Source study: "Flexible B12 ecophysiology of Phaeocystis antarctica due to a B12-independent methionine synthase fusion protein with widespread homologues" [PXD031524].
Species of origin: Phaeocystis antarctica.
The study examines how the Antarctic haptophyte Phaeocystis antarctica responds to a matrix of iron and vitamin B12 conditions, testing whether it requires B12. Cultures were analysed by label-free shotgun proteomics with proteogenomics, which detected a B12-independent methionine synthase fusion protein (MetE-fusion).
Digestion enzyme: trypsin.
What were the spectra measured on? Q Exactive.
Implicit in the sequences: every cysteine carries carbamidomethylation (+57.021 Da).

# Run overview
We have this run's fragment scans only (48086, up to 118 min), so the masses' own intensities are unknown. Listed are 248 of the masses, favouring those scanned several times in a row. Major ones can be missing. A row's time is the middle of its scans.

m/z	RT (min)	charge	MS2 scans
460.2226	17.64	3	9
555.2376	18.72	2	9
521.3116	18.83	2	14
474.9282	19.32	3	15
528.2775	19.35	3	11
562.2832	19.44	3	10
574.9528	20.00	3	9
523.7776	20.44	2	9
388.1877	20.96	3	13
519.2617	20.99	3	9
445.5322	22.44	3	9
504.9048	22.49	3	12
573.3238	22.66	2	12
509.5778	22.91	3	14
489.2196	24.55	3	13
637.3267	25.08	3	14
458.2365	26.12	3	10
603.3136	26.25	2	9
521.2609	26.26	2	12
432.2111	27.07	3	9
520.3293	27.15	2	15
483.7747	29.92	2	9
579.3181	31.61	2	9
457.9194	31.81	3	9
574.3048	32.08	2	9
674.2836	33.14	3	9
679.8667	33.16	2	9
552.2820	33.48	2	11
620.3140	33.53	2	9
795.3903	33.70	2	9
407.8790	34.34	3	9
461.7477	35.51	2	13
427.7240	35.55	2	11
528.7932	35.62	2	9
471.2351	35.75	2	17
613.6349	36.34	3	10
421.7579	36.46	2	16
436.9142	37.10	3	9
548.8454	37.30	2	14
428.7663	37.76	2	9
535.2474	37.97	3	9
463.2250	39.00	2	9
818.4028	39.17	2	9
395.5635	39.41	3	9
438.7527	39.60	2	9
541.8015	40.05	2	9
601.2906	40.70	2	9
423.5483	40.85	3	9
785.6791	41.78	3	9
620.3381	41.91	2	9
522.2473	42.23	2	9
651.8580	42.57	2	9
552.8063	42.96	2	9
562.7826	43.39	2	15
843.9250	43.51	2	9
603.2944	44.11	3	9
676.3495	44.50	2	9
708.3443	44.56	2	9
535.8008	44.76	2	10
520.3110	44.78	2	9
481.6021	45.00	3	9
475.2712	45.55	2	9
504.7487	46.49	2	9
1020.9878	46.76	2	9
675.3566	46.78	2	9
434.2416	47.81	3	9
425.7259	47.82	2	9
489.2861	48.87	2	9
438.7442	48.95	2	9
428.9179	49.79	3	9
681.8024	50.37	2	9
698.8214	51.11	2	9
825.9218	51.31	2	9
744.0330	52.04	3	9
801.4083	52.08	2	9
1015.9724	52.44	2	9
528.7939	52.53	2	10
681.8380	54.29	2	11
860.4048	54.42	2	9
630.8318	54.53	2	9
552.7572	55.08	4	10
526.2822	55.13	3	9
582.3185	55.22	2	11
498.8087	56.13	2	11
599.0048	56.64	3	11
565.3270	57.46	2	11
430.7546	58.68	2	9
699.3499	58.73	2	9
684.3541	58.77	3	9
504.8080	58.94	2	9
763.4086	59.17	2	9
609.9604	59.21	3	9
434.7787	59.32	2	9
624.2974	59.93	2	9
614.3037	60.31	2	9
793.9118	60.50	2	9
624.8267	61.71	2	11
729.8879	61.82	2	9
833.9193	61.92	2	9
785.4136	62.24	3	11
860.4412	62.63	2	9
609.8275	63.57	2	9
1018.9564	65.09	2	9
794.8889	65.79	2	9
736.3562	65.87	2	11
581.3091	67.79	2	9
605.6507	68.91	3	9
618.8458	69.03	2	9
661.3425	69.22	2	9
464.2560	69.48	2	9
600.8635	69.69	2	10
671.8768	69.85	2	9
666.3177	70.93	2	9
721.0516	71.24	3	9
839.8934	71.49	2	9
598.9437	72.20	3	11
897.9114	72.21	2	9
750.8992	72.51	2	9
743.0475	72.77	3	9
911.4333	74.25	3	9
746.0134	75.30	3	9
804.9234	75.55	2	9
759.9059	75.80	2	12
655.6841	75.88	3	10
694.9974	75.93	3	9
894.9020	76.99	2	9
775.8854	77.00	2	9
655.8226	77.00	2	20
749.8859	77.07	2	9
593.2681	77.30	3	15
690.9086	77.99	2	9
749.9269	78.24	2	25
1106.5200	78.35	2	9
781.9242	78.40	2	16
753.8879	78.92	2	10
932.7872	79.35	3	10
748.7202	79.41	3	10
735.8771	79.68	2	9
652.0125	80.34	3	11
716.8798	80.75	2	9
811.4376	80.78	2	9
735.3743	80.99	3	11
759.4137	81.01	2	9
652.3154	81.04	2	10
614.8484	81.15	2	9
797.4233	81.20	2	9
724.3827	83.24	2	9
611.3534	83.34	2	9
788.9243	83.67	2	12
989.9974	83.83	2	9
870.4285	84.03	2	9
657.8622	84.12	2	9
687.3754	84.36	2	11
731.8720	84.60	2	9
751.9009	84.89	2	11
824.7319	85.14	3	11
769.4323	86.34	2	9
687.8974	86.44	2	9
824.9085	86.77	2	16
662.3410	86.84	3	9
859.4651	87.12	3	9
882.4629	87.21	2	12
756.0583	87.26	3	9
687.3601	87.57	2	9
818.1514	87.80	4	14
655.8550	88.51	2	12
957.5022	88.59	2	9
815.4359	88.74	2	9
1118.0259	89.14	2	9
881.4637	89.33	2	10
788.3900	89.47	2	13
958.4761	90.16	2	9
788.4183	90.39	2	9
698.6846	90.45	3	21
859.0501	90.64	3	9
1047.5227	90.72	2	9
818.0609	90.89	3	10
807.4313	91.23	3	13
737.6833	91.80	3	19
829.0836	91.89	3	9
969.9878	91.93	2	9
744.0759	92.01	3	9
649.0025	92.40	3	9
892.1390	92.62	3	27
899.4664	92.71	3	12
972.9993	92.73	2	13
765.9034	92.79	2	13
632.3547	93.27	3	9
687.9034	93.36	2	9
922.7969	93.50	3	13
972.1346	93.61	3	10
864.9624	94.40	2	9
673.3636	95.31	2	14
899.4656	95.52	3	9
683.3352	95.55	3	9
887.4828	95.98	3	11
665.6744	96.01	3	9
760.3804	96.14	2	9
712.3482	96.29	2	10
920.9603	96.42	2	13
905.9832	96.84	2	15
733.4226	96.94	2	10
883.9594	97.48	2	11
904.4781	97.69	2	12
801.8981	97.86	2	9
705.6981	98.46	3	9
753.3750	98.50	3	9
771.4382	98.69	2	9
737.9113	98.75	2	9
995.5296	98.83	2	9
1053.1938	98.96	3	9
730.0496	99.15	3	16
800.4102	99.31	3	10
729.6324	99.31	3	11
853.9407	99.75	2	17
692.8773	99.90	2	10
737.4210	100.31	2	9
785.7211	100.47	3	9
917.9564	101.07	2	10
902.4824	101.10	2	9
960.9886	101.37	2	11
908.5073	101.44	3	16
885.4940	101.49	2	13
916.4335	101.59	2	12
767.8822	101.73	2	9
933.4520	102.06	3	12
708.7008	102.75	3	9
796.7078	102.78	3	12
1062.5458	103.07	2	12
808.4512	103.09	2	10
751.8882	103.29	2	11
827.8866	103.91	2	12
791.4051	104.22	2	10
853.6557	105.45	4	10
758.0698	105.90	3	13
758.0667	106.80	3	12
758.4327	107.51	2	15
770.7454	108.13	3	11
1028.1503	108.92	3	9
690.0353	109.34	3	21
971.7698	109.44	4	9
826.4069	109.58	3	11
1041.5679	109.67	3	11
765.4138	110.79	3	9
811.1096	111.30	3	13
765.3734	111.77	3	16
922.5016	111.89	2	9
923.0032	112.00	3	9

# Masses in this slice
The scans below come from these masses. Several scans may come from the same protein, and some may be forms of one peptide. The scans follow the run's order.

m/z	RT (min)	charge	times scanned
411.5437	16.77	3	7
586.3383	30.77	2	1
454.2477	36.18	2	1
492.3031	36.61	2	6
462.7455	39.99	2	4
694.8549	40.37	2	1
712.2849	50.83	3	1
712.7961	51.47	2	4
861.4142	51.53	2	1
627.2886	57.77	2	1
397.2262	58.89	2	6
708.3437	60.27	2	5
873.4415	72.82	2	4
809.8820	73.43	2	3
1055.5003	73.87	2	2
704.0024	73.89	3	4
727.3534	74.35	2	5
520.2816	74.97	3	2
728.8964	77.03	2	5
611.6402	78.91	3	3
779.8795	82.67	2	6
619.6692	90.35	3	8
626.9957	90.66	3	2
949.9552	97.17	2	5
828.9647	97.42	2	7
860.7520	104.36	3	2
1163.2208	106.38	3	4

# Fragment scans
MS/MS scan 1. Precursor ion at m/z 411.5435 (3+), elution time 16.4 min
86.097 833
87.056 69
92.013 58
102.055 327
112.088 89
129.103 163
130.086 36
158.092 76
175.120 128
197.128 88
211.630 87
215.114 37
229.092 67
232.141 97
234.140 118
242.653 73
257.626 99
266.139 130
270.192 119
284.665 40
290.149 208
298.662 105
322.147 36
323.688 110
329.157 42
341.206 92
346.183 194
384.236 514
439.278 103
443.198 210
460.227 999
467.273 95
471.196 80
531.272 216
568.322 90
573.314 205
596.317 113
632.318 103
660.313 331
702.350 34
Leading candidate: RLNM(+15.99)EINNGR (prob. 0.99)
From: Chlorophyll a-b binding protein, chloroplastic (PANT1444_LOCUS7748, A0A7S0EGL1)
Annotated peaks: y1 at 175.120, y2 at 232.141, y3 at 346.183, y4 at 460.227, y5 at 573.314, y6 at 702.350, b2 at 270.192, b3 at 384.236, b4 at 531.272, b4++ at 266.139, b5 at 660.313, y1-NH3 at 158.092, y2-NH3 at 215.114, y3-NH3 at 329.157, y4-NH3 at 443.198, b4-CH4SO at 467.273, b4-NH3++ at 257.626, b5-CH4SO at 596.317, b5-NH3++ at 322.147, a5 at 632.318, int NN at 229.092, imm(L/I) at 86.097, imm(N) at 87.056, imm(E) at 102.055, imm(R-NH3) at 112.088

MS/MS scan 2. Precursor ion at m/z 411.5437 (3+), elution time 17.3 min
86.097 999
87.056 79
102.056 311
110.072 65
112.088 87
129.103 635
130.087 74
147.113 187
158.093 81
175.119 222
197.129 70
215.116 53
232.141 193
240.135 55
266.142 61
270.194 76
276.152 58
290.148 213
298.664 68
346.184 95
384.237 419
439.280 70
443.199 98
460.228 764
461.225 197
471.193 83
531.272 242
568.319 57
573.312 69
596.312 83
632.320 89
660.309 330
The same precursor as scan 1. Shared peaks include that scan's b4, b4++, b5, y1, y2, y3, y4 and y5.
Leading candidate: RLNM(+15.99)EINNGR (prob. 0.99)
From: Chlorophyll a-b binding protein, chloroplastic (PANT1444_LOCUS7748, A0A7S0EGL1)
Annotated peaks: y1 at 175.119, y2 at 232.141, y3 at 346.184, y4 at 460.228, y5 at 573.312, b2 at 270.194, b3 at 384.237, b4 at 531.272, b4++ at 266.142, b5 at 660.309, y1-NH3 at 158.093, y2-NH3 at 215.116, y4-NH3 at 443.199, a5 at 632.320, imm(L/I) at 86.097, imm(N) at 87.056, imm(E) at 102.056, imm(R-NH3) at 112.088

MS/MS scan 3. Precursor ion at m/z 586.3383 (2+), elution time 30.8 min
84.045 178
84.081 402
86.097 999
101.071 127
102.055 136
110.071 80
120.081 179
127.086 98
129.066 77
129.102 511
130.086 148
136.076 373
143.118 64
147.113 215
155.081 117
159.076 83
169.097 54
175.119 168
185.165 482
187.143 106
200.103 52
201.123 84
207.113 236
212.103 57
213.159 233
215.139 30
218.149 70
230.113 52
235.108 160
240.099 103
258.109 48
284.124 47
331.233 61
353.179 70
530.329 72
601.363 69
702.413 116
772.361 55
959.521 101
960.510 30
Leading candidate: IVEQTAAQLAK (prob. 0.99)
From: monogalactosyldiacylglycerol synthase (PANT1444_LOCUS1247, A0A7S0HC90)
Annotated peaks: y1 at 147.113, y2 at 218.149, y3 at 331.233, y5 at 530.329, y6 at 601.363, y7 at 702.413, y9 at 959.521, b2 at 213.159, y1-H2O at 129.102, y1-NH3 at 130.086, y2-NH3 at 201.123, a2 at 185.165, int AQ at 200.103, int QT-H2O at 212.103, int QT at 230.113, int EQ-H2O at 240.099, int EQ at 258.109, imm(E-H2O) at 84.045, imm(K-NH3) at 84.081, imm(L/I) at 86.097, imm(Q) at 101.071, imm(E) at 102.055

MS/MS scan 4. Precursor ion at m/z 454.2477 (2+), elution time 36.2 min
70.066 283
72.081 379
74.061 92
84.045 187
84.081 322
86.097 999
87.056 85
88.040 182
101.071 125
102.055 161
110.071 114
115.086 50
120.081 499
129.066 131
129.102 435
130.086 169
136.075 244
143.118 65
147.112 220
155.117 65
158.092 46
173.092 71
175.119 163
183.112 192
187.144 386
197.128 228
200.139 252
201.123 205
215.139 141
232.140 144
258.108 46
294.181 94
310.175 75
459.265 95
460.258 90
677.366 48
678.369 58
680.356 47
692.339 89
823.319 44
Leading candidate: EVAFNVAR selected as M+2 (prob. 0.50); something else (prob. 0.50)
From: T-complex protein 1 subunit alpha (PANT1444_LOCUS13719, A0A7S0EXG9), if the peptide is right
Annotated peaks: y1 at 175.119, y4 at 459.265, y6 at 677.366, y1-NH3 at 158.092, a1 at 102.055, a2 at 201.123, imm(V) at 72.081, imm(E-H2O) at 84.045, imm(N) at 87.056, imm(F) at 120.081, y6 iso1 at 678.369

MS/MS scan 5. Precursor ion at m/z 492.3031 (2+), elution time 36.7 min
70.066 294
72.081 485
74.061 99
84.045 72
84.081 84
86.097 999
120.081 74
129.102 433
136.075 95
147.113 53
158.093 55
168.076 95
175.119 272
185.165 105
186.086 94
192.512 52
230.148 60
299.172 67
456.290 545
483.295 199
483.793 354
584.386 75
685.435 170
Leading candidate: no reliable match

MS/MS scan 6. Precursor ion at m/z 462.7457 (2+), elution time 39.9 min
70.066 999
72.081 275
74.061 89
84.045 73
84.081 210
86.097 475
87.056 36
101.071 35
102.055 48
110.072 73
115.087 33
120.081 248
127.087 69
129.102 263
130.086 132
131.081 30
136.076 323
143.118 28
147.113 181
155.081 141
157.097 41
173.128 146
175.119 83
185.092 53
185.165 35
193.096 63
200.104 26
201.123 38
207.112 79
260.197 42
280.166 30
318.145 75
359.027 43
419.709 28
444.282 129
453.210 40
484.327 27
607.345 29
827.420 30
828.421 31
Leading candidate: PGYYPSLK (prob. 0.99)
From: Chlorophyll a-b binding protein, chloroplastic (PANT1444_LOCUS7748, A0A7S0EGL1)
Annotated peaks: y1 at 147.113, y2 at 260.197, y4 at 444.282, y5 at 607.345, b2 at 155.081, b3 at 318.145, y1-H2O at 129.102, y1-NH3 at 130.086, a2 at 127.087, int PS-CO at 157.097, int SL-CO at 173.128, int PS at 185.092, int SL at 201.123, imm(P) at 70.066, imm(K-NH3) at 84.081, imm(L/I) at 86.097, imm(Y) at 136.076

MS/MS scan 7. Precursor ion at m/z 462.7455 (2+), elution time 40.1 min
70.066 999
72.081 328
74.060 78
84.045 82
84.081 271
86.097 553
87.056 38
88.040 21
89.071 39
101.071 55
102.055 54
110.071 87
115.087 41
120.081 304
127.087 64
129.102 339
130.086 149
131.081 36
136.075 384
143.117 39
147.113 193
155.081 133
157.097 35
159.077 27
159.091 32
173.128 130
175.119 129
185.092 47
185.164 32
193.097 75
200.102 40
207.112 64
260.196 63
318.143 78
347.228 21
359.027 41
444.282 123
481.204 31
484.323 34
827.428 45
Same precursor as scan 6 and at about the same time. Shared peaks include scan 6's b2, b3, y1, y2 and y4.
Leading candidate: PGYYPSLK (prob. 0.99)
From: Chlorophyll a-b binding protein, chloroplastic (PANT1444_LOCUS7748, A0A7S0EGL1)
Annotated peaks: y1 at 147.113, y2 at 260.196, y3 at 347.228, y4 at 444.282, y7 at 827.428, b2 at 155.081, b3 at 318.143, b4 at 481.204, y1-H2O at 129.102, y1-NH3 at 130.086, a2 at 127.087, int PS-CO at 157.097, int PS at 185.092, imm(P) at 70.066, imm(K-NH3) at 84.081, imm(L/I) at 86.097, imm(Y) at 136.075

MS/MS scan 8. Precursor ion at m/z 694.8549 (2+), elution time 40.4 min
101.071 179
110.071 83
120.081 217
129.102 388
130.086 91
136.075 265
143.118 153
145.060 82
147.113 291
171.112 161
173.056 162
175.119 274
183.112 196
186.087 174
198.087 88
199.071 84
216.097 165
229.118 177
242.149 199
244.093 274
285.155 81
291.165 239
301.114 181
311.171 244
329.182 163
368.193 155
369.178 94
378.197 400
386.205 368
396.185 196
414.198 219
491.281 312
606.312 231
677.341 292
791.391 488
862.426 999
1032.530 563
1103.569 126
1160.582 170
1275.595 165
Leading candidate: LN(+0.98)GAGLANADLSGSK (prob. 0.98)
From: Pentapeptide repeat-containing protein (PANT1444_LOCUS16085, A0A7S0HU41)
Annotated peaks: y1 at 147.113, y3 at 291.165, y4 at 378.197, y5 at 491.281, y6 at 606.312, y7 at 677.341, y8 at 791.391, y9 at 862.426, y11 at 1032.530, y12 at 1103.569, y13 at 1160.582, y14 at 1275.595, b2 at 229.118, b5 at 414.198, y1-H2O at 129.102, y1-NH3 at 130.086, b5-H2O at 396.185, a5 at 386.205, int GL-CO at 143.118, int SG at 145.060, int GL at 171.112, int N(+0.98)G at 173.056, int AN at 186.087, int AGL at 242.149, int N(+0.98)GA at 244.093, int NAD at 301.114

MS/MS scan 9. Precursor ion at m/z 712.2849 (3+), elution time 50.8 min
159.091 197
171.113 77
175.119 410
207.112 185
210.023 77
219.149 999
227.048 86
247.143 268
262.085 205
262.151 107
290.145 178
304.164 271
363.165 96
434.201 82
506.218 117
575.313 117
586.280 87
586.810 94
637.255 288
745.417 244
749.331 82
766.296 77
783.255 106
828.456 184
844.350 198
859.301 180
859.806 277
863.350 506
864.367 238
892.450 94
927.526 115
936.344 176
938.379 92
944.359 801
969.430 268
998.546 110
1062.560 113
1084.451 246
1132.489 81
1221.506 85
Leading candidate: TCWTSDYHDGYYGPCPR (prob. 0.99)
From: Uncharacterized protein (PANT1444_LOCUS3279, A0A7S0E3B7)
Annotated peaks: y1 at 175.119, y5 at 586.280, y6 at 749.331, y8 at 969.430, y9 at 1084.451, y10 at 1221.506, y14++ at 844.350, b2 at 262.085, b12-H2O++ at 766.296, imm(W) at 159.091

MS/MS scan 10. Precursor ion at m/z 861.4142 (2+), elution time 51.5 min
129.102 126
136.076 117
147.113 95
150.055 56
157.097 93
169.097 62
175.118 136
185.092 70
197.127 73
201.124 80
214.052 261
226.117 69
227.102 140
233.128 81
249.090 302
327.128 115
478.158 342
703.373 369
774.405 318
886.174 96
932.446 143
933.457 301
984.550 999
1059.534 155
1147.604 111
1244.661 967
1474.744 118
Leading candidate: TM(+15.99)NDPYPLAGAEVATR (prob. 0.90)
From: Uncharacterized protein (PANT1444_LOCUS10575, A0A7S0HII1)
Annotated peaks: y1 at 175.118, y7 at 703.373, y8 at 774.405, y10 at 984.550, y11 at 1147.604, y12 at 1244.661, b2 at 249.090, b4 at 478.158, b2-CH4SO at 185.092, int NDP at 327.128, imm(Y) at 136.076

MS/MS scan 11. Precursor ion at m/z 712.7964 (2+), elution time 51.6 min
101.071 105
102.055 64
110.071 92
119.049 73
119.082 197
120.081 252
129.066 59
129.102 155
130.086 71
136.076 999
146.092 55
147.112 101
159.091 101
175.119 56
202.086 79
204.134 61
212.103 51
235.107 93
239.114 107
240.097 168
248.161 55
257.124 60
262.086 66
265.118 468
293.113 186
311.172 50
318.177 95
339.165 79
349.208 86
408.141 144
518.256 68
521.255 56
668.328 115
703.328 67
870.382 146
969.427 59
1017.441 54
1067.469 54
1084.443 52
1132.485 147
Leading candidate: not identified

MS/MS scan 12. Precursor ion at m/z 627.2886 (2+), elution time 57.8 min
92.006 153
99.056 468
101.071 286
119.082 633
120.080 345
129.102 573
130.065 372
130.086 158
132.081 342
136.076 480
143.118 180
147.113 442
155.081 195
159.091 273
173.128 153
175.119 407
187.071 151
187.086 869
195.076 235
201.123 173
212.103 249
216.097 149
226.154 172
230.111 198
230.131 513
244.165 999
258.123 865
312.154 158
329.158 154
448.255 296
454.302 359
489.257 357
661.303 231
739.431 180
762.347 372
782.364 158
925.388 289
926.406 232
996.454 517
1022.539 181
Leading candidate: AWAYTGDWQR (prob. 0.99)
From: Uncharacterized protein (PANT1444_LOCUS3279, A0A7S0E3B7)
Annotated peaks: y1 at 175.119, y3 at 489.257, y5 at 661.303, y6 at 762.347, y8 at 996.454, b2 at 258.123, b3 at 329.158, a2 at 230.131, imm(Q) at 101.071, imm(Y) at 136.076, imm(W) at 159.091

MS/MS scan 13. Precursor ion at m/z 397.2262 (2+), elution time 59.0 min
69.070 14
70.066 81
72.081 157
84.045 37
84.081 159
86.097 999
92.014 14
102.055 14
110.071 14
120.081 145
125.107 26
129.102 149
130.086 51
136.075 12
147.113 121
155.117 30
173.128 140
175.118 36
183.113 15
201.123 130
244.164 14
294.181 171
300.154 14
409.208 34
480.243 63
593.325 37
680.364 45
Leading candidate: LSIADFK (prob. 0.95)
From: Glutathione transferase (PANT1444_LOCUS10887, A0A7S0ENP0)
Annotated peaks: y1 at 147.113, y2 at 294.181, y3 at 409.208, y4 at 480.243, y5 at 593.325, y6 at 680.364, b2 at 201.123, y1-H2O at 129.102, y1-NH3 at 130.086, b2-H2O at 183.113, a2 at 173.128, int IAD at 300.154, imm(K-NH3) at 84.081, imm(L/I) at 86.097, imm(F) at 120.081

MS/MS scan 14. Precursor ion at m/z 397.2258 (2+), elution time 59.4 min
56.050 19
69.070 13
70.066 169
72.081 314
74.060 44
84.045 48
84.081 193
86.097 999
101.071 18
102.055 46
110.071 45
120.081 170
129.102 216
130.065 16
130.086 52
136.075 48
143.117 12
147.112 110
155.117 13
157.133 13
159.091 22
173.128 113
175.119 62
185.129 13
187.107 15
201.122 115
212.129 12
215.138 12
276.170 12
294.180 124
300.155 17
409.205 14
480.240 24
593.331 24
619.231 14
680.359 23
The same precursor as scan 13 and at about the same time. Recurring here: that scan's b2, y1, y2, y3, y4, y5 and y6.
Leading candidate: LSIADFK (prob. 0.95)
From: Glutathione transferase (PANT1444_LOCUS10887, A0A7S0ENP0)
Annotated peaks: y1 at 147.112, y2 at 294.180, y3 at 409.205, y4 at 480.240, y5 at 593.331, y6 at 680.359, b2 at 201.122, y1-H2O at 129.102, y1-NH3 at 130.086, y2-H2O at 276.170, a2 at 173.128, int IA-CO at 157.133, int IA at 185.129, int IAD at 300.155, imm(K-NH3) at 84.081, imm(L/I) at 86.097, imm(F) at 120.081

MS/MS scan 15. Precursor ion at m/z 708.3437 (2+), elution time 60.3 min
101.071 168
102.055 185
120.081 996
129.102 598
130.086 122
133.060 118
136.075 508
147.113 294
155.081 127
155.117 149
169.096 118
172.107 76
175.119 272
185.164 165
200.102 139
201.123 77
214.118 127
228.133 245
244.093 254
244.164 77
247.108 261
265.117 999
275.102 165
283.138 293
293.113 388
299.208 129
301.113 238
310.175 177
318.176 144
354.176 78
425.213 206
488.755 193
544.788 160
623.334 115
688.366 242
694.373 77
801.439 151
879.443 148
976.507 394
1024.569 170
Leading candidate: EYFPGQAAIEYK (prob. 0.99)
From: Xylose isomerase (PANT1444_LOCUS14238, A0A7S0HNJ9)
Annotated peaks: y1 at 147.113, y2 at 310.175, y5 at 623.334, y6 at 694.373, y8 at 879.443, y9 at 976.507, y9++ at 488.755, b2 at 293.113, y1-H2O at 129.102, y1-NH3 at 130.086, b2-H2O at 275.102, a1 at 102.055, a2 at 265.117, int PG at 155.081, int QA-CO at 172.107, int QA at 200.102, int PGQ at 283.138, int PGQA at 354.176, int PGQAA at 425.213, imm(Q) at 101.071, imm(F) at 120.081, imm(Y) at 136.075

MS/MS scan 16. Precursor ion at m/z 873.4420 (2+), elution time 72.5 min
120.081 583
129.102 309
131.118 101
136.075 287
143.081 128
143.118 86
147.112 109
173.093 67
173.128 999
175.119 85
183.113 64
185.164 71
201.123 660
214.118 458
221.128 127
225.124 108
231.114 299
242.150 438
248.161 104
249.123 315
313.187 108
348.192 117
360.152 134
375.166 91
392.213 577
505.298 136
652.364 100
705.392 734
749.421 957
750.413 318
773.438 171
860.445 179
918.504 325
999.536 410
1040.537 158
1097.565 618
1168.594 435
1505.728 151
Leading candidate: TVFTEAGYQPFIGSTK (prob. 0.99)
From: Nodulation protein E (PANT1444_LOCUS21207, A0A7S0I5H8)
Annotated peaks: y1 at 147.112, y2 at 248.161, y4 at 392.213, y5 at 505.298, y6 at 652.364, y7 at 749.421, y9 at 1040.537, y10 at 1097.565, y11 at 1168.594, b2 at 201.123, b3 at 348.192, y1-H2O at 129.102, y8-NH3 at 860.445, b2-H2O at 183.113, a2 at 173.128, int FT-CO at 221.128, int FT-H2O at 231.114, int FT at 249.123, imm(F) at 120.081, imm(Y) at 136.075

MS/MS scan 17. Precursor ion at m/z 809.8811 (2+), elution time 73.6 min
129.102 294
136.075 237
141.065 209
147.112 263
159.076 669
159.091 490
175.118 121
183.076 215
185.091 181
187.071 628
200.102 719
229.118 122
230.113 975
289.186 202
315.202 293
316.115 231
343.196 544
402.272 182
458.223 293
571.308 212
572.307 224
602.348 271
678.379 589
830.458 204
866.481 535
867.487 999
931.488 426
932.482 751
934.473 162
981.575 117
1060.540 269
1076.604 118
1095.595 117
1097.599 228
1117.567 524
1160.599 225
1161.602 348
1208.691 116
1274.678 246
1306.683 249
Leading candidate: GEEWGTEDIAEIAAK (prob. 0.99)
From: Adenosine kinase (PANT1444_LOCUS18056, A0A7S0HYE6)
Annotated peaks: y1 at 147.112, y3 at 289.186, y4 at 402.272, y6 at 602.348, y8 at 830.458, y10 at 1060.540, y11 at 1117.567, b2 at 187.071, b3 at 316.115, y1-H2O at 129.102, a2 at 159.076, imm(W) at 159.091

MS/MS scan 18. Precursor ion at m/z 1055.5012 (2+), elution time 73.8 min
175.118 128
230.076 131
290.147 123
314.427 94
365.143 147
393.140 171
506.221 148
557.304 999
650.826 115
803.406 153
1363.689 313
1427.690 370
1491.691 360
Leading candidate: DGGYLLGEQM(+15.99)NIM(+15.99)VPAVDR (prob. 0.90)
From: Uncharacterized protein (PANT1444_LOCUS3279, A0A7S0E3B7)
Annotated peaks: y1 at 175.118, y2 at 290.147, y5 at 557.304, y7 at 803.406, y13 at 1491.691, b3 at 230.076, b4 at 393.140, b5 at 506.221, y13-CH4SO at 1427.690, a4 at 365.143

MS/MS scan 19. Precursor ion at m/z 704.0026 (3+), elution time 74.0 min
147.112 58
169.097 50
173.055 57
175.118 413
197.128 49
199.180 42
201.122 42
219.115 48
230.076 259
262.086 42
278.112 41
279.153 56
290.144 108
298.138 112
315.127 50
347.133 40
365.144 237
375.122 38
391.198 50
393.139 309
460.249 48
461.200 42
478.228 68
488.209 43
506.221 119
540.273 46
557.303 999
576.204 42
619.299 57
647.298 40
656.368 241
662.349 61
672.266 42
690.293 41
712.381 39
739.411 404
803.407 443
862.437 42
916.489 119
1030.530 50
The same neutral mass as scan 18, in a different charge state and at about the same time. Shared peaks include that scan's b3, b4, b5, y1, y2, y5 and y7.
Leading candidate: DGGYLLGEQM(+15.99)NIM(+15.99)VPAVDR (prob. 0.99)
From: Uncharacterized protein (PANT1444_LOCUS3279, A0A7S0E3B7)
Annotated peaks: y1 at 175.118, y2 at 290.144, y4 at 460.249, y5 at 557.303, y5++ at 279.153, y6 at 656.368, y7 at 803.407, y8 at 916.489, y9 at 1030.530, b2 at 173.055, b3 at 230.076, b4 at 393.139, b5 at 506.221, y5-NH3 at 540.273, y7-CH4SO at 739.411, b5-H2O at 488.209, a4 at 365.144, a5 at 478.228, int PA at 169.097, int VP at 197.128, int M(+15.99)N at 262.086, int GGY at 278.112, int GEQ at 315.127, int GGYL at 391.198

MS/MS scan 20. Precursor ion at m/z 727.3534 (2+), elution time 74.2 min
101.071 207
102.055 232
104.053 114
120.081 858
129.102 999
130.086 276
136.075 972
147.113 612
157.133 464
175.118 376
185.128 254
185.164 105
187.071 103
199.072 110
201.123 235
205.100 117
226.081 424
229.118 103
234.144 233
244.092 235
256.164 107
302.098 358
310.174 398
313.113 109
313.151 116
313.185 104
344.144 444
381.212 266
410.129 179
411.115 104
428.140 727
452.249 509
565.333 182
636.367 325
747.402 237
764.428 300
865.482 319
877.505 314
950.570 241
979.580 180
Leading candidate: ENSDMLQAIAAYK (prob. 0.99)
From: Uncharacterized protein (PANT1444_LOCUS2509, A0A7S0HBH7)
Annotated peaks: y1 at 147.113, y2 at 310.174, y3 at 381.212, y4 at 452.249, y5 at 565.333, y6 at 636.367, y7 at 764.428, y8 at 877.505, b2 at 244.092, y1-H2O at 129.102, y1-NH3 at 130.086, y7-NH3 at 747.402, b2-H2O at 226.081, b3-H2O at 313.113, b4-H2O at 428.140, a1 at 102.055, int AI-CO at 157.133, int AI at 185.128, int AIA at 256.164, int LQA at 313.185, imm(Q) at 101.071, imm(M) at 104.053, imm(Y) at 136.075

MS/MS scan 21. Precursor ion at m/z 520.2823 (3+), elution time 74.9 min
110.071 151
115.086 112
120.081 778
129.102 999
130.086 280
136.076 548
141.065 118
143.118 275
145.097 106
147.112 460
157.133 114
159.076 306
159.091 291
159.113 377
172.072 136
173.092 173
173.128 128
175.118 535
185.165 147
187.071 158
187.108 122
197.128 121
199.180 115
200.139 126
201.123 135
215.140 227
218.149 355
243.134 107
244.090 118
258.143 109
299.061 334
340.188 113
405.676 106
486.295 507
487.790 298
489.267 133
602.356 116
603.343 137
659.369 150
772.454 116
Leading candidate: SVAETDAILDQVVAK (prob. 0.99)
From: Xylose isomerase (PANT1444_LOCUS14238, A0A7S0HNJ9)
Annotated peaks: y1 at 147.112, y2 at 218.149, y3++ at 159.113, y6 at 659.369, y7 at 772.454, b2 at 187.108, b3 at 258.143, y1-H2O at 129.102, y1-NH3 at 130.086, y2-H2O at 200.139, y2-NH3 at 201.123

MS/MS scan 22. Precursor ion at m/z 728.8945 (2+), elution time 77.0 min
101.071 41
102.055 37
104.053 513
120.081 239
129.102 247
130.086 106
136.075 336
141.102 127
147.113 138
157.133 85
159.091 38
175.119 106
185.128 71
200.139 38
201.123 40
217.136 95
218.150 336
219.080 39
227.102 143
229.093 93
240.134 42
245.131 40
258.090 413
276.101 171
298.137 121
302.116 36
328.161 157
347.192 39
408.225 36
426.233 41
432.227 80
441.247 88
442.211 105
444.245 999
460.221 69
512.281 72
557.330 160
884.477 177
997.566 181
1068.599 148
Leading candidate: GSMLAINNVLPEAK (prob. 0.99)
From: Uncharacterized protein (PANT1444_LOCUS2509, A0A7S0HBH7)
Annotated peaks: y1 at 147.113, y2 at 218.150, y3 at 347.192, y4 at 444.245, y5 at 557.330, y8 at 884.477, y9 at 997.566, y10 at 1068.599, b3 at 276.101, b5 at 460.221, y1-H2O at 129.102, y1-NH3 at 130.086, y2-H2O at 200.139, y2-NH3 at 201.123, y4-H2O at 426.233, b3-H2O at 258.090, b5-H2O at 442.211, a5 at 432.227, int LA-CO at 157.133, int LA at 185.128, int ML-CO at 217.136, int SM at 219.080, int PE at 227.102, int NN at 229.093, int ML at 245.131, int PEA at 298.137, int NNV at 328.161, int INNV at 441.247, imm(E) at 102.055, imm(M) at 104.053

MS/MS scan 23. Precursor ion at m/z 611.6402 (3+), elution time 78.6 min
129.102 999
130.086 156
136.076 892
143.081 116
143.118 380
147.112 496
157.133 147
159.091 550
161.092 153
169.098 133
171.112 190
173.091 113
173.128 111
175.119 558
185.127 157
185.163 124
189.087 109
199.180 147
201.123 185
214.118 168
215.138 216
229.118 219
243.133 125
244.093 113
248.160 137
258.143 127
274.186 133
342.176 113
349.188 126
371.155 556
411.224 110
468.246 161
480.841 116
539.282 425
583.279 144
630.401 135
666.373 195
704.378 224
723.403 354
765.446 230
Leading candidate: STYGFAPTGDILAAGYTK (prob. 0.90)
From: Uncharacterized protein (PANT1444_LOCUS2509, A0A7S0HBH7)
Annotated peaks: y1 at 147.112, y2 at 248.160, y3 at 411.224, y4 at 468.246, y5 at 539.282, y7 at 723.403, b2 at 189.087, y1-H2O at 129.102, y1-NH3 at 130.086, a2 at 161.092, int PTGD at 371.155, imm(Y) at 136.076

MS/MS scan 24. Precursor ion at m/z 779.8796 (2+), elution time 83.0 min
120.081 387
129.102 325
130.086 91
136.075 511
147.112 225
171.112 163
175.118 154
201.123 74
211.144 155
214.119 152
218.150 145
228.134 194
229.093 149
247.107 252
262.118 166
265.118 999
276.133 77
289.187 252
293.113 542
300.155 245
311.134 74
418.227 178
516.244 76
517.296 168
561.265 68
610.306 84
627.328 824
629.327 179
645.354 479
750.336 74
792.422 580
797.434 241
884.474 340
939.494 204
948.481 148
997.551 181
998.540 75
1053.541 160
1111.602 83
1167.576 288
Leading candidate: EYVNNFFGAVEAAK (prob. 0.99)
From: Glutathione transferase (PANT1444_LOCUS10887, A0A7S0ENP0)
Annotated peaks: y1 at 147.112, y2 at 218.150, y3 at 289.187, y4 at 418.227, y5 at 517.296, y7 at 645.354, y8 at 792.422, y9 at 939.494, y10 at 1053.541, y11 at 1167.576, b2 at 293.113, y1-H2O at 129.102, y1-NH3 at 130.086, y2-NH3 at 201.123, a2 at 265.118, int AV at 171.112, int VN at 214.119, int GAV at 228.134, int NN at 229.093, int NF at 262.118, int FGA at 276.133, int AVE at 300.155, imm(F) at 120.081, imm(Y) at 136.075

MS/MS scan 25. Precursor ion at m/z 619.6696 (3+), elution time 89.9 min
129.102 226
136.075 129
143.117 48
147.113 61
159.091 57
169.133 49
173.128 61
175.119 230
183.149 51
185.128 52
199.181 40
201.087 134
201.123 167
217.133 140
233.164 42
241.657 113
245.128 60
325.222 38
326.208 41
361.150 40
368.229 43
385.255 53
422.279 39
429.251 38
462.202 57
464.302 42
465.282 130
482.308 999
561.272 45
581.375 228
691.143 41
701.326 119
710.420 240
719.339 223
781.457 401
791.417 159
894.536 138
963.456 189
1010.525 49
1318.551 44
Leading candidate: VTM(+15.99)NVSAPFLAEVPPLR (prob. 0.99)
From: Adenosine kinase (PANT1444_LOCUS18056, A0A7S0HYE6)
Annotated peaks: y1 at 175.119, y3 at 385.255, y4 at 482.308, y4++ at 241.657, y5 at 581.375, y6 at 710.420, y7 at 781.457, y8 at 894.536, b2 at 201.123, b4 at 462.202, b5 at 561.272, b7 at 719.339, b9 at 963.456, y3-NH3 at 368.229, y4-NH3 at 465.282, b7-H2O at 701.326, a2 at 173.128, int LA at 185.128, int AE at 201.087, int PF-CO at 217.133, int PF at 245.128, int APFL at 429.251

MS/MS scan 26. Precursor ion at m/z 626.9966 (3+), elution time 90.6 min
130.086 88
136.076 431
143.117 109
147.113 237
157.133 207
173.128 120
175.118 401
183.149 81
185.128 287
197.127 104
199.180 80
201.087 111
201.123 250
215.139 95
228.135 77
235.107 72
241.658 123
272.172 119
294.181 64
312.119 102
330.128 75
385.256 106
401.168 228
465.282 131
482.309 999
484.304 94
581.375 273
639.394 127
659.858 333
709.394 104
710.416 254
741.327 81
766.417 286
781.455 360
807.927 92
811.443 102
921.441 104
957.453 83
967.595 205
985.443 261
Leading candidate: unidentified

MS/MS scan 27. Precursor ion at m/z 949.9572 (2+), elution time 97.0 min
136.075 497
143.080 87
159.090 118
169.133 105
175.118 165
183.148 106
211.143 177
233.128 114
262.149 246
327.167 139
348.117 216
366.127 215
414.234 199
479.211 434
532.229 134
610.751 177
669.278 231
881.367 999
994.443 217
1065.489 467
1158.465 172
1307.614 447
Leading candidate: DSYLILEALPDEYDSR (prob. 0.99)
From: Proteasomal ATPase second OB domain-containing protein (PANT1444_LOCUS8046, A0A7S0EHA5)
Annotated peaks: y1 at 175.118, y2 at 262.149, y5 at 669.278, y7 at 881.367, y8 at 994.443, y9 at 1065.489, y11 at 1307.614, b3 at 366.127, b4 at 479.211, b3-H2O at 348.117, int LP-CO at 183.148, int LP at 211.143, imm(Y) at 136.075

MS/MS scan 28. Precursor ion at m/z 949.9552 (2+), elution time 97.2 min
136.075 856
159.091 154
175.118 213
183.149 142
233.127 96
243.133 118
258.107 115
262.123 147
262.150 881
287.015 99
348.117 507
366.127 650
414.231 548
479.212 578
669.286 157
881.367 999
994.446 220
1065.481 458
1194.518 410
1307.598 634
The same precursor as scan 27 and at about the same time. The peaks in common include that scan's b4, y1, y2, y5, y7, y8, y9 and y11.
Leading candidate: DSYLILEALPDEYDSR (prob. 0.99)
From: Proteasomal ATPase second OB domain-containing protein (PANT1444_LOCUS8046, A0A7S0EHA5)
Annotated peaks: y1 at 175.118, y2 at 262.150, y5 at 669.286, y7 at 881.367, y8 at 994.446, y9 at 1065.481, y10 at 1194.518, y11 at 1307.598, b3 at 366.127, b4 at 479.212, b3-H2O at 348.117, int LE at 243.133, imm(Y) at 136.075

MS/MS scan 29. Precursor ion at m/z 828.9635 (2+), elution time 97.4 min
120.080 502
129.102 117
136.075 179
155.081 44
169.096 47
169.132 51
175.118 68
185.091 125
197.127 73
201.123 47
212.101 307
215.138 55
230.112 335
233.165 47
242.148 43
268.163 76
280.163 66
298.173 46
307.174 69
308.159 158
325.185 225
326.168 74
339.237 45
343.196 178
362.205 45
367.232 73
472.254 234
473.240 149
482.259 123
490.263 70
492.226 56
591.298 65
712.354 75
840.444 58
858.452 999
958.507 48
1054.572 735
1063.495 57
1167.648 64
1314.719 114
Leading candidate: QTIFLPVPGLVDTEK (prob. 0.99)
From: Proteasomal ATPase second OB domain-containing protein (PANT1444_LOCUS8046, A0A7S0EHA5)
Annotated peaks: y4 at 492.226, y5 at 591.298, y8 at 858.452, y10 at 1054.572, y11 at 1167.648, y12 at 1314.719, b2 at 230.112, b3 at 343.196, b4 at 490.263, y1-H2O at 129.102, y8-H2O at 840.444, b2-H2O at 212.101, b3-H2O at 325.185, b3-NH3 at 326.168, b4-H2O at 472.254, b4-NH3 at 473.240, int PG at 155.081, int PV-CO at 169.132, int PV at 197.127, int TI at 215.138, int PGL at 268.163, int TIF at 362.205, int VPGL at 367.232, int PGLVD at 482.259, imm(F) at 120.080

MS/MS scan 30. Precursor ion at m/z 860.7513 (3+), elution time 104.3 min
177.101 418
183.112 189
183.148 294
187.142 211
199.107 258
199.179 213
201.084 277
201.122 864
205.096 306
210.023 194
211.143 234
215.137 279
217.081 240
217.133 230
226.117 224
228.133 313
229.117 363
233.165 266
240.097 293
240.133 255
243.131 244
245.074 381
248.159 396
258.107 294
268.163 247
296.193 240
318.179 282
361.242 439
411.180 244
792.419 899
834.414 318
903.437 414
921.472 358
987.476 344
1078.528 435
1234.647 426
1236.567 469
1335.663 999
Leading candidate: GFLAESANINDLVDEAEGM(+15.99)NILTK (prob. 0.90)
From: Nodulation protein E (PANT1444_LOCUS21207, A0A7S0I5H8)
Annotated peaks: y2 at 248.159, y3 at 361.242, y7 at 792.419, y8 at 921.472, y11 at 1236.567, b2 at 205.096, b3 at 318.179, a2 at 177.101, int AEG-H2O at 240.097, int AEG at 258.107

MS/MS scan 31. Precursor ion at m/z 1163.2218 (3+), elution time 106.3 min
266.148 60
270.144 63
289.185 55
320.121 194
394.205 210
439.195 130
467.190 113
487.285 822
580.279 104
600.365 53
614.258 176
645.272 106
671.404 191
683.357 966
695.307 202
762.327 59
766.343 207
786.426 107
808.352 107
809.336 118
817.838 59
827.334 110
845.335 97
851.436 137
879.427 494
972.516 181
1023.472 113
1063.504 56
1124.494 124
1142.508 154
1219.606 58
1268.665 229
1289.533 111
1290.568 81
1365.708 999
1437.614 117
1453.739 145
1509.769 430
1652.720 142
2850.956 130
Leading candidate: FGDFFGSSPTVM(+15.99)FSEIAAAGSPPAQWDALPTAAK (prob. 0.90)
From: Chlorophyll a-b binding protein, chloroplastic (PANT1444_LOCUS7748, A0A7S0EGL1)
Annotated peaks: y3 at 289.185, y5 at 487.285, y6 at 600.365, y7 at 671.404, y8 at 786.426, y9 at 972.516, y12 at 1268.665, y13 at 1365.708, y13++ at 683.357, y15 at 1509.769, b3 at 320.121, b4 at 467.190, b5 at 614.258, b8 at 845.335, b11 at 1142.508, b12 at 1289.533, b8-H2O at 827.334, b11-H2O at 1124.494, a4 at 439.195, int PPA at 266.148, int PTA at 270.144, int PPAQ at 394.205, int PPAQWD at 695.307

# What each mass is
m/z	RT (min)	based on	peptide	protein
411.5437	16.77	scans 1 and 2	RLNM(+15.99)EINNGR	Chlorophyll a-b binding protein, chloroplastic (A0A7S0EGL1)
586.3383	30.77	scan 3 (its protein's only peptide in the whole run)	IVEQTAAQLAK	monogalactosyldiacylglycerol synthase (A0A7S0HC90) (rests on one peptide)
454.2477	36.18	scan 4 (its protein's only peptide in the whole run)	EVAFNVAR selected as M+2 (only a guess)	T-complex protein 1 subunit alpha (A0A7S0EXG9), if the peptide is right (rests on one peptide)
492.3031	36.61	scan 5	no label	-
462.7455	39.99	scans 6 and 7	PGYYPSLK	Chlorophyll a-b binding protein, chloroplastic (A0A7S0EGL1)
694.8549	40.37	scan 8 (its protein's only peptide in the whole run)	LN(+0.98)GAGLANADLSGSK	Pentapeptide repeat-containing protein (A0A7S0HU41) (rests on one peptide)
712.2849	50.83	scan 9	TCWTSDYHDGYYGPCPR	Uncharacterized protein (A0A7S0E3B7)
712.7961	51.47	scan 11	no label	-
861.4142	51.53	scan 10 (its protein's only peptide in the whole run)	TM(+15.99)NDPYPLAGAEVATR	Uncharacterized protein (A0A7S0HII1) (rests on one peptide)
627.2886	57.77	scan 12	AWAYTGDWQR	Uncharacterized protein (A0A7S0E3B7)
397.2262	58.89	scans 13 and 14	LSIADFK	Glutathione transferase (A0A7S0ENP0)
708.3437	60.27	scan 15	EYFPGQAAIEYK	Xylose isomerase (A0A7S0HNJ9)
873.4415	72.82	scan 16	TVFTEAGYQPFIGSTK	Nodulation protein E (A0A7S0I5H8)
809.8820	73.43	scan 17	GEEWGTEDIAEIAAK	Adenosine kinase (A0A7S0HYE6)
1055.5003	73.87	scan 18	DGGYLLGEQM(+15.99)NIM(+15.99)VPAVDR	Uncharacterized protein (A0A7S0E3B7)
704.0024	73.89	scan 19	DGGYLLGEQM(+15.99)NIM(+15.99)VPAVDR	Uncharacterized protein (A0A7S0E3B7)
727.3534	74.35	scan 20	ENSDMLQAIAAYK	Uncharacterized protein (A0A7S0HBH7)
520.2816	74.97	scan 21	SVAETDAILDQVVAK	Xylose isomerase (A0A7S0HNJ9)
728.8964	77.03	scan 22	GSMLAINNVLPEAK	Uncharacterized protein (A0A7S0HBH7)
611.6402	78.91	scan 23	STYGFAPTGDILAAGYTK	Uncharacterized protein (A0A7S0HBH7)
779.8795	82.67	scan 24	EYVNNFFGAVEAAK	Glutathione transferase (A0A7S0ENP0)
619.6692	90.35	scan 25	VTM(+15.99)NVSAPFLAEVPPLR	Adenosine kinase (A0A7S0HYE6)
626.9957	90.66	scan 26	no label	-
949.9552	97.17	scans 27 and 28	DSYLILEALPDEYDSR	Proteasomal ATPase second OB domain-containing protein (A0A7S0EHA5)
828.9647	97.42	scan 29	QTIFLPVPGLVDTEK	Proteasomal ATPase second OB domain-containing protein (A0A7S0EHA5)
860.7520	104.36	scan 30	GFLAESANINDLVDEAEGM(+15.99)NILTK	Nodulation protein E (A0A7S0I5H8)
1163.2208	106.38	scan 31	FGDFFGSSPTVM(+15.99)FSEIAAAGSPPAQWDALPTAAK	Chlorophyll a-b binding protein, chloroplastic (A0A7S0EGL1)

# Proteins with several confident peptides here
- Scans 1, 2, 6, 7 and 31: 3 peptides of Chlorophyll a-b binding protein, chloroplastic (PANT1444_LOCUS7748, A0A7S0EGL1). These scans cover residues 212-245, 275-282 and 316-325 of its 363 residues.
- Scans 9, 12, 18 and 19: 3 peptides of Uncharacterized protein (PANT1444_LOCUS3279, A0A7S0E3B7). These scans cover residues 161-170 and 191-226 of its 291 residues.
- Scans 13, 14 and 24: 2 peptides of Glutathione transferase (PANT1444_LOCUS10887, A0A7S0ENP0). These scans cover residues 178-184 and 210-223 of its 244 residues.
- Scans 15 and 21: 2 peptides of Xylose isomerase (PANT1444_LOCUS14238, A0A7S0HNJ9). These scans cover residues 29-40 and 137-151 of its 270 residues.
- Scans 16 and 30: 2 peptides of Nodulation protein E (PANT1444_LOCUS21207, A0A7S0I5H8). These scans cover residues 360-375 and 400-423 of its 453 residues.
- Scans 17 and 25: 2 peptides of Adenosine kinase (PANT1444_LOCUS18056, A0A7S0HYE6). These scans cover residues 171-187 and 213-227 of its 332 residues.
- Scans 20, 22 and 23: 3 peptides of Uncharacterized protein (PANT1444_LOCUS2509, A0A7S0HBH7). These scans cover residues 96-113, 158-171 and 204-216 of its 220 residues.
- Scans 27, 28 and 29: 2 peptides of Proteasomal ATPase second OB domain-containing protein (PANT1444_LOCUS8046, A0A7S0EHA5). These scans cover residues 159-173 and 185-200 of its 250 residues.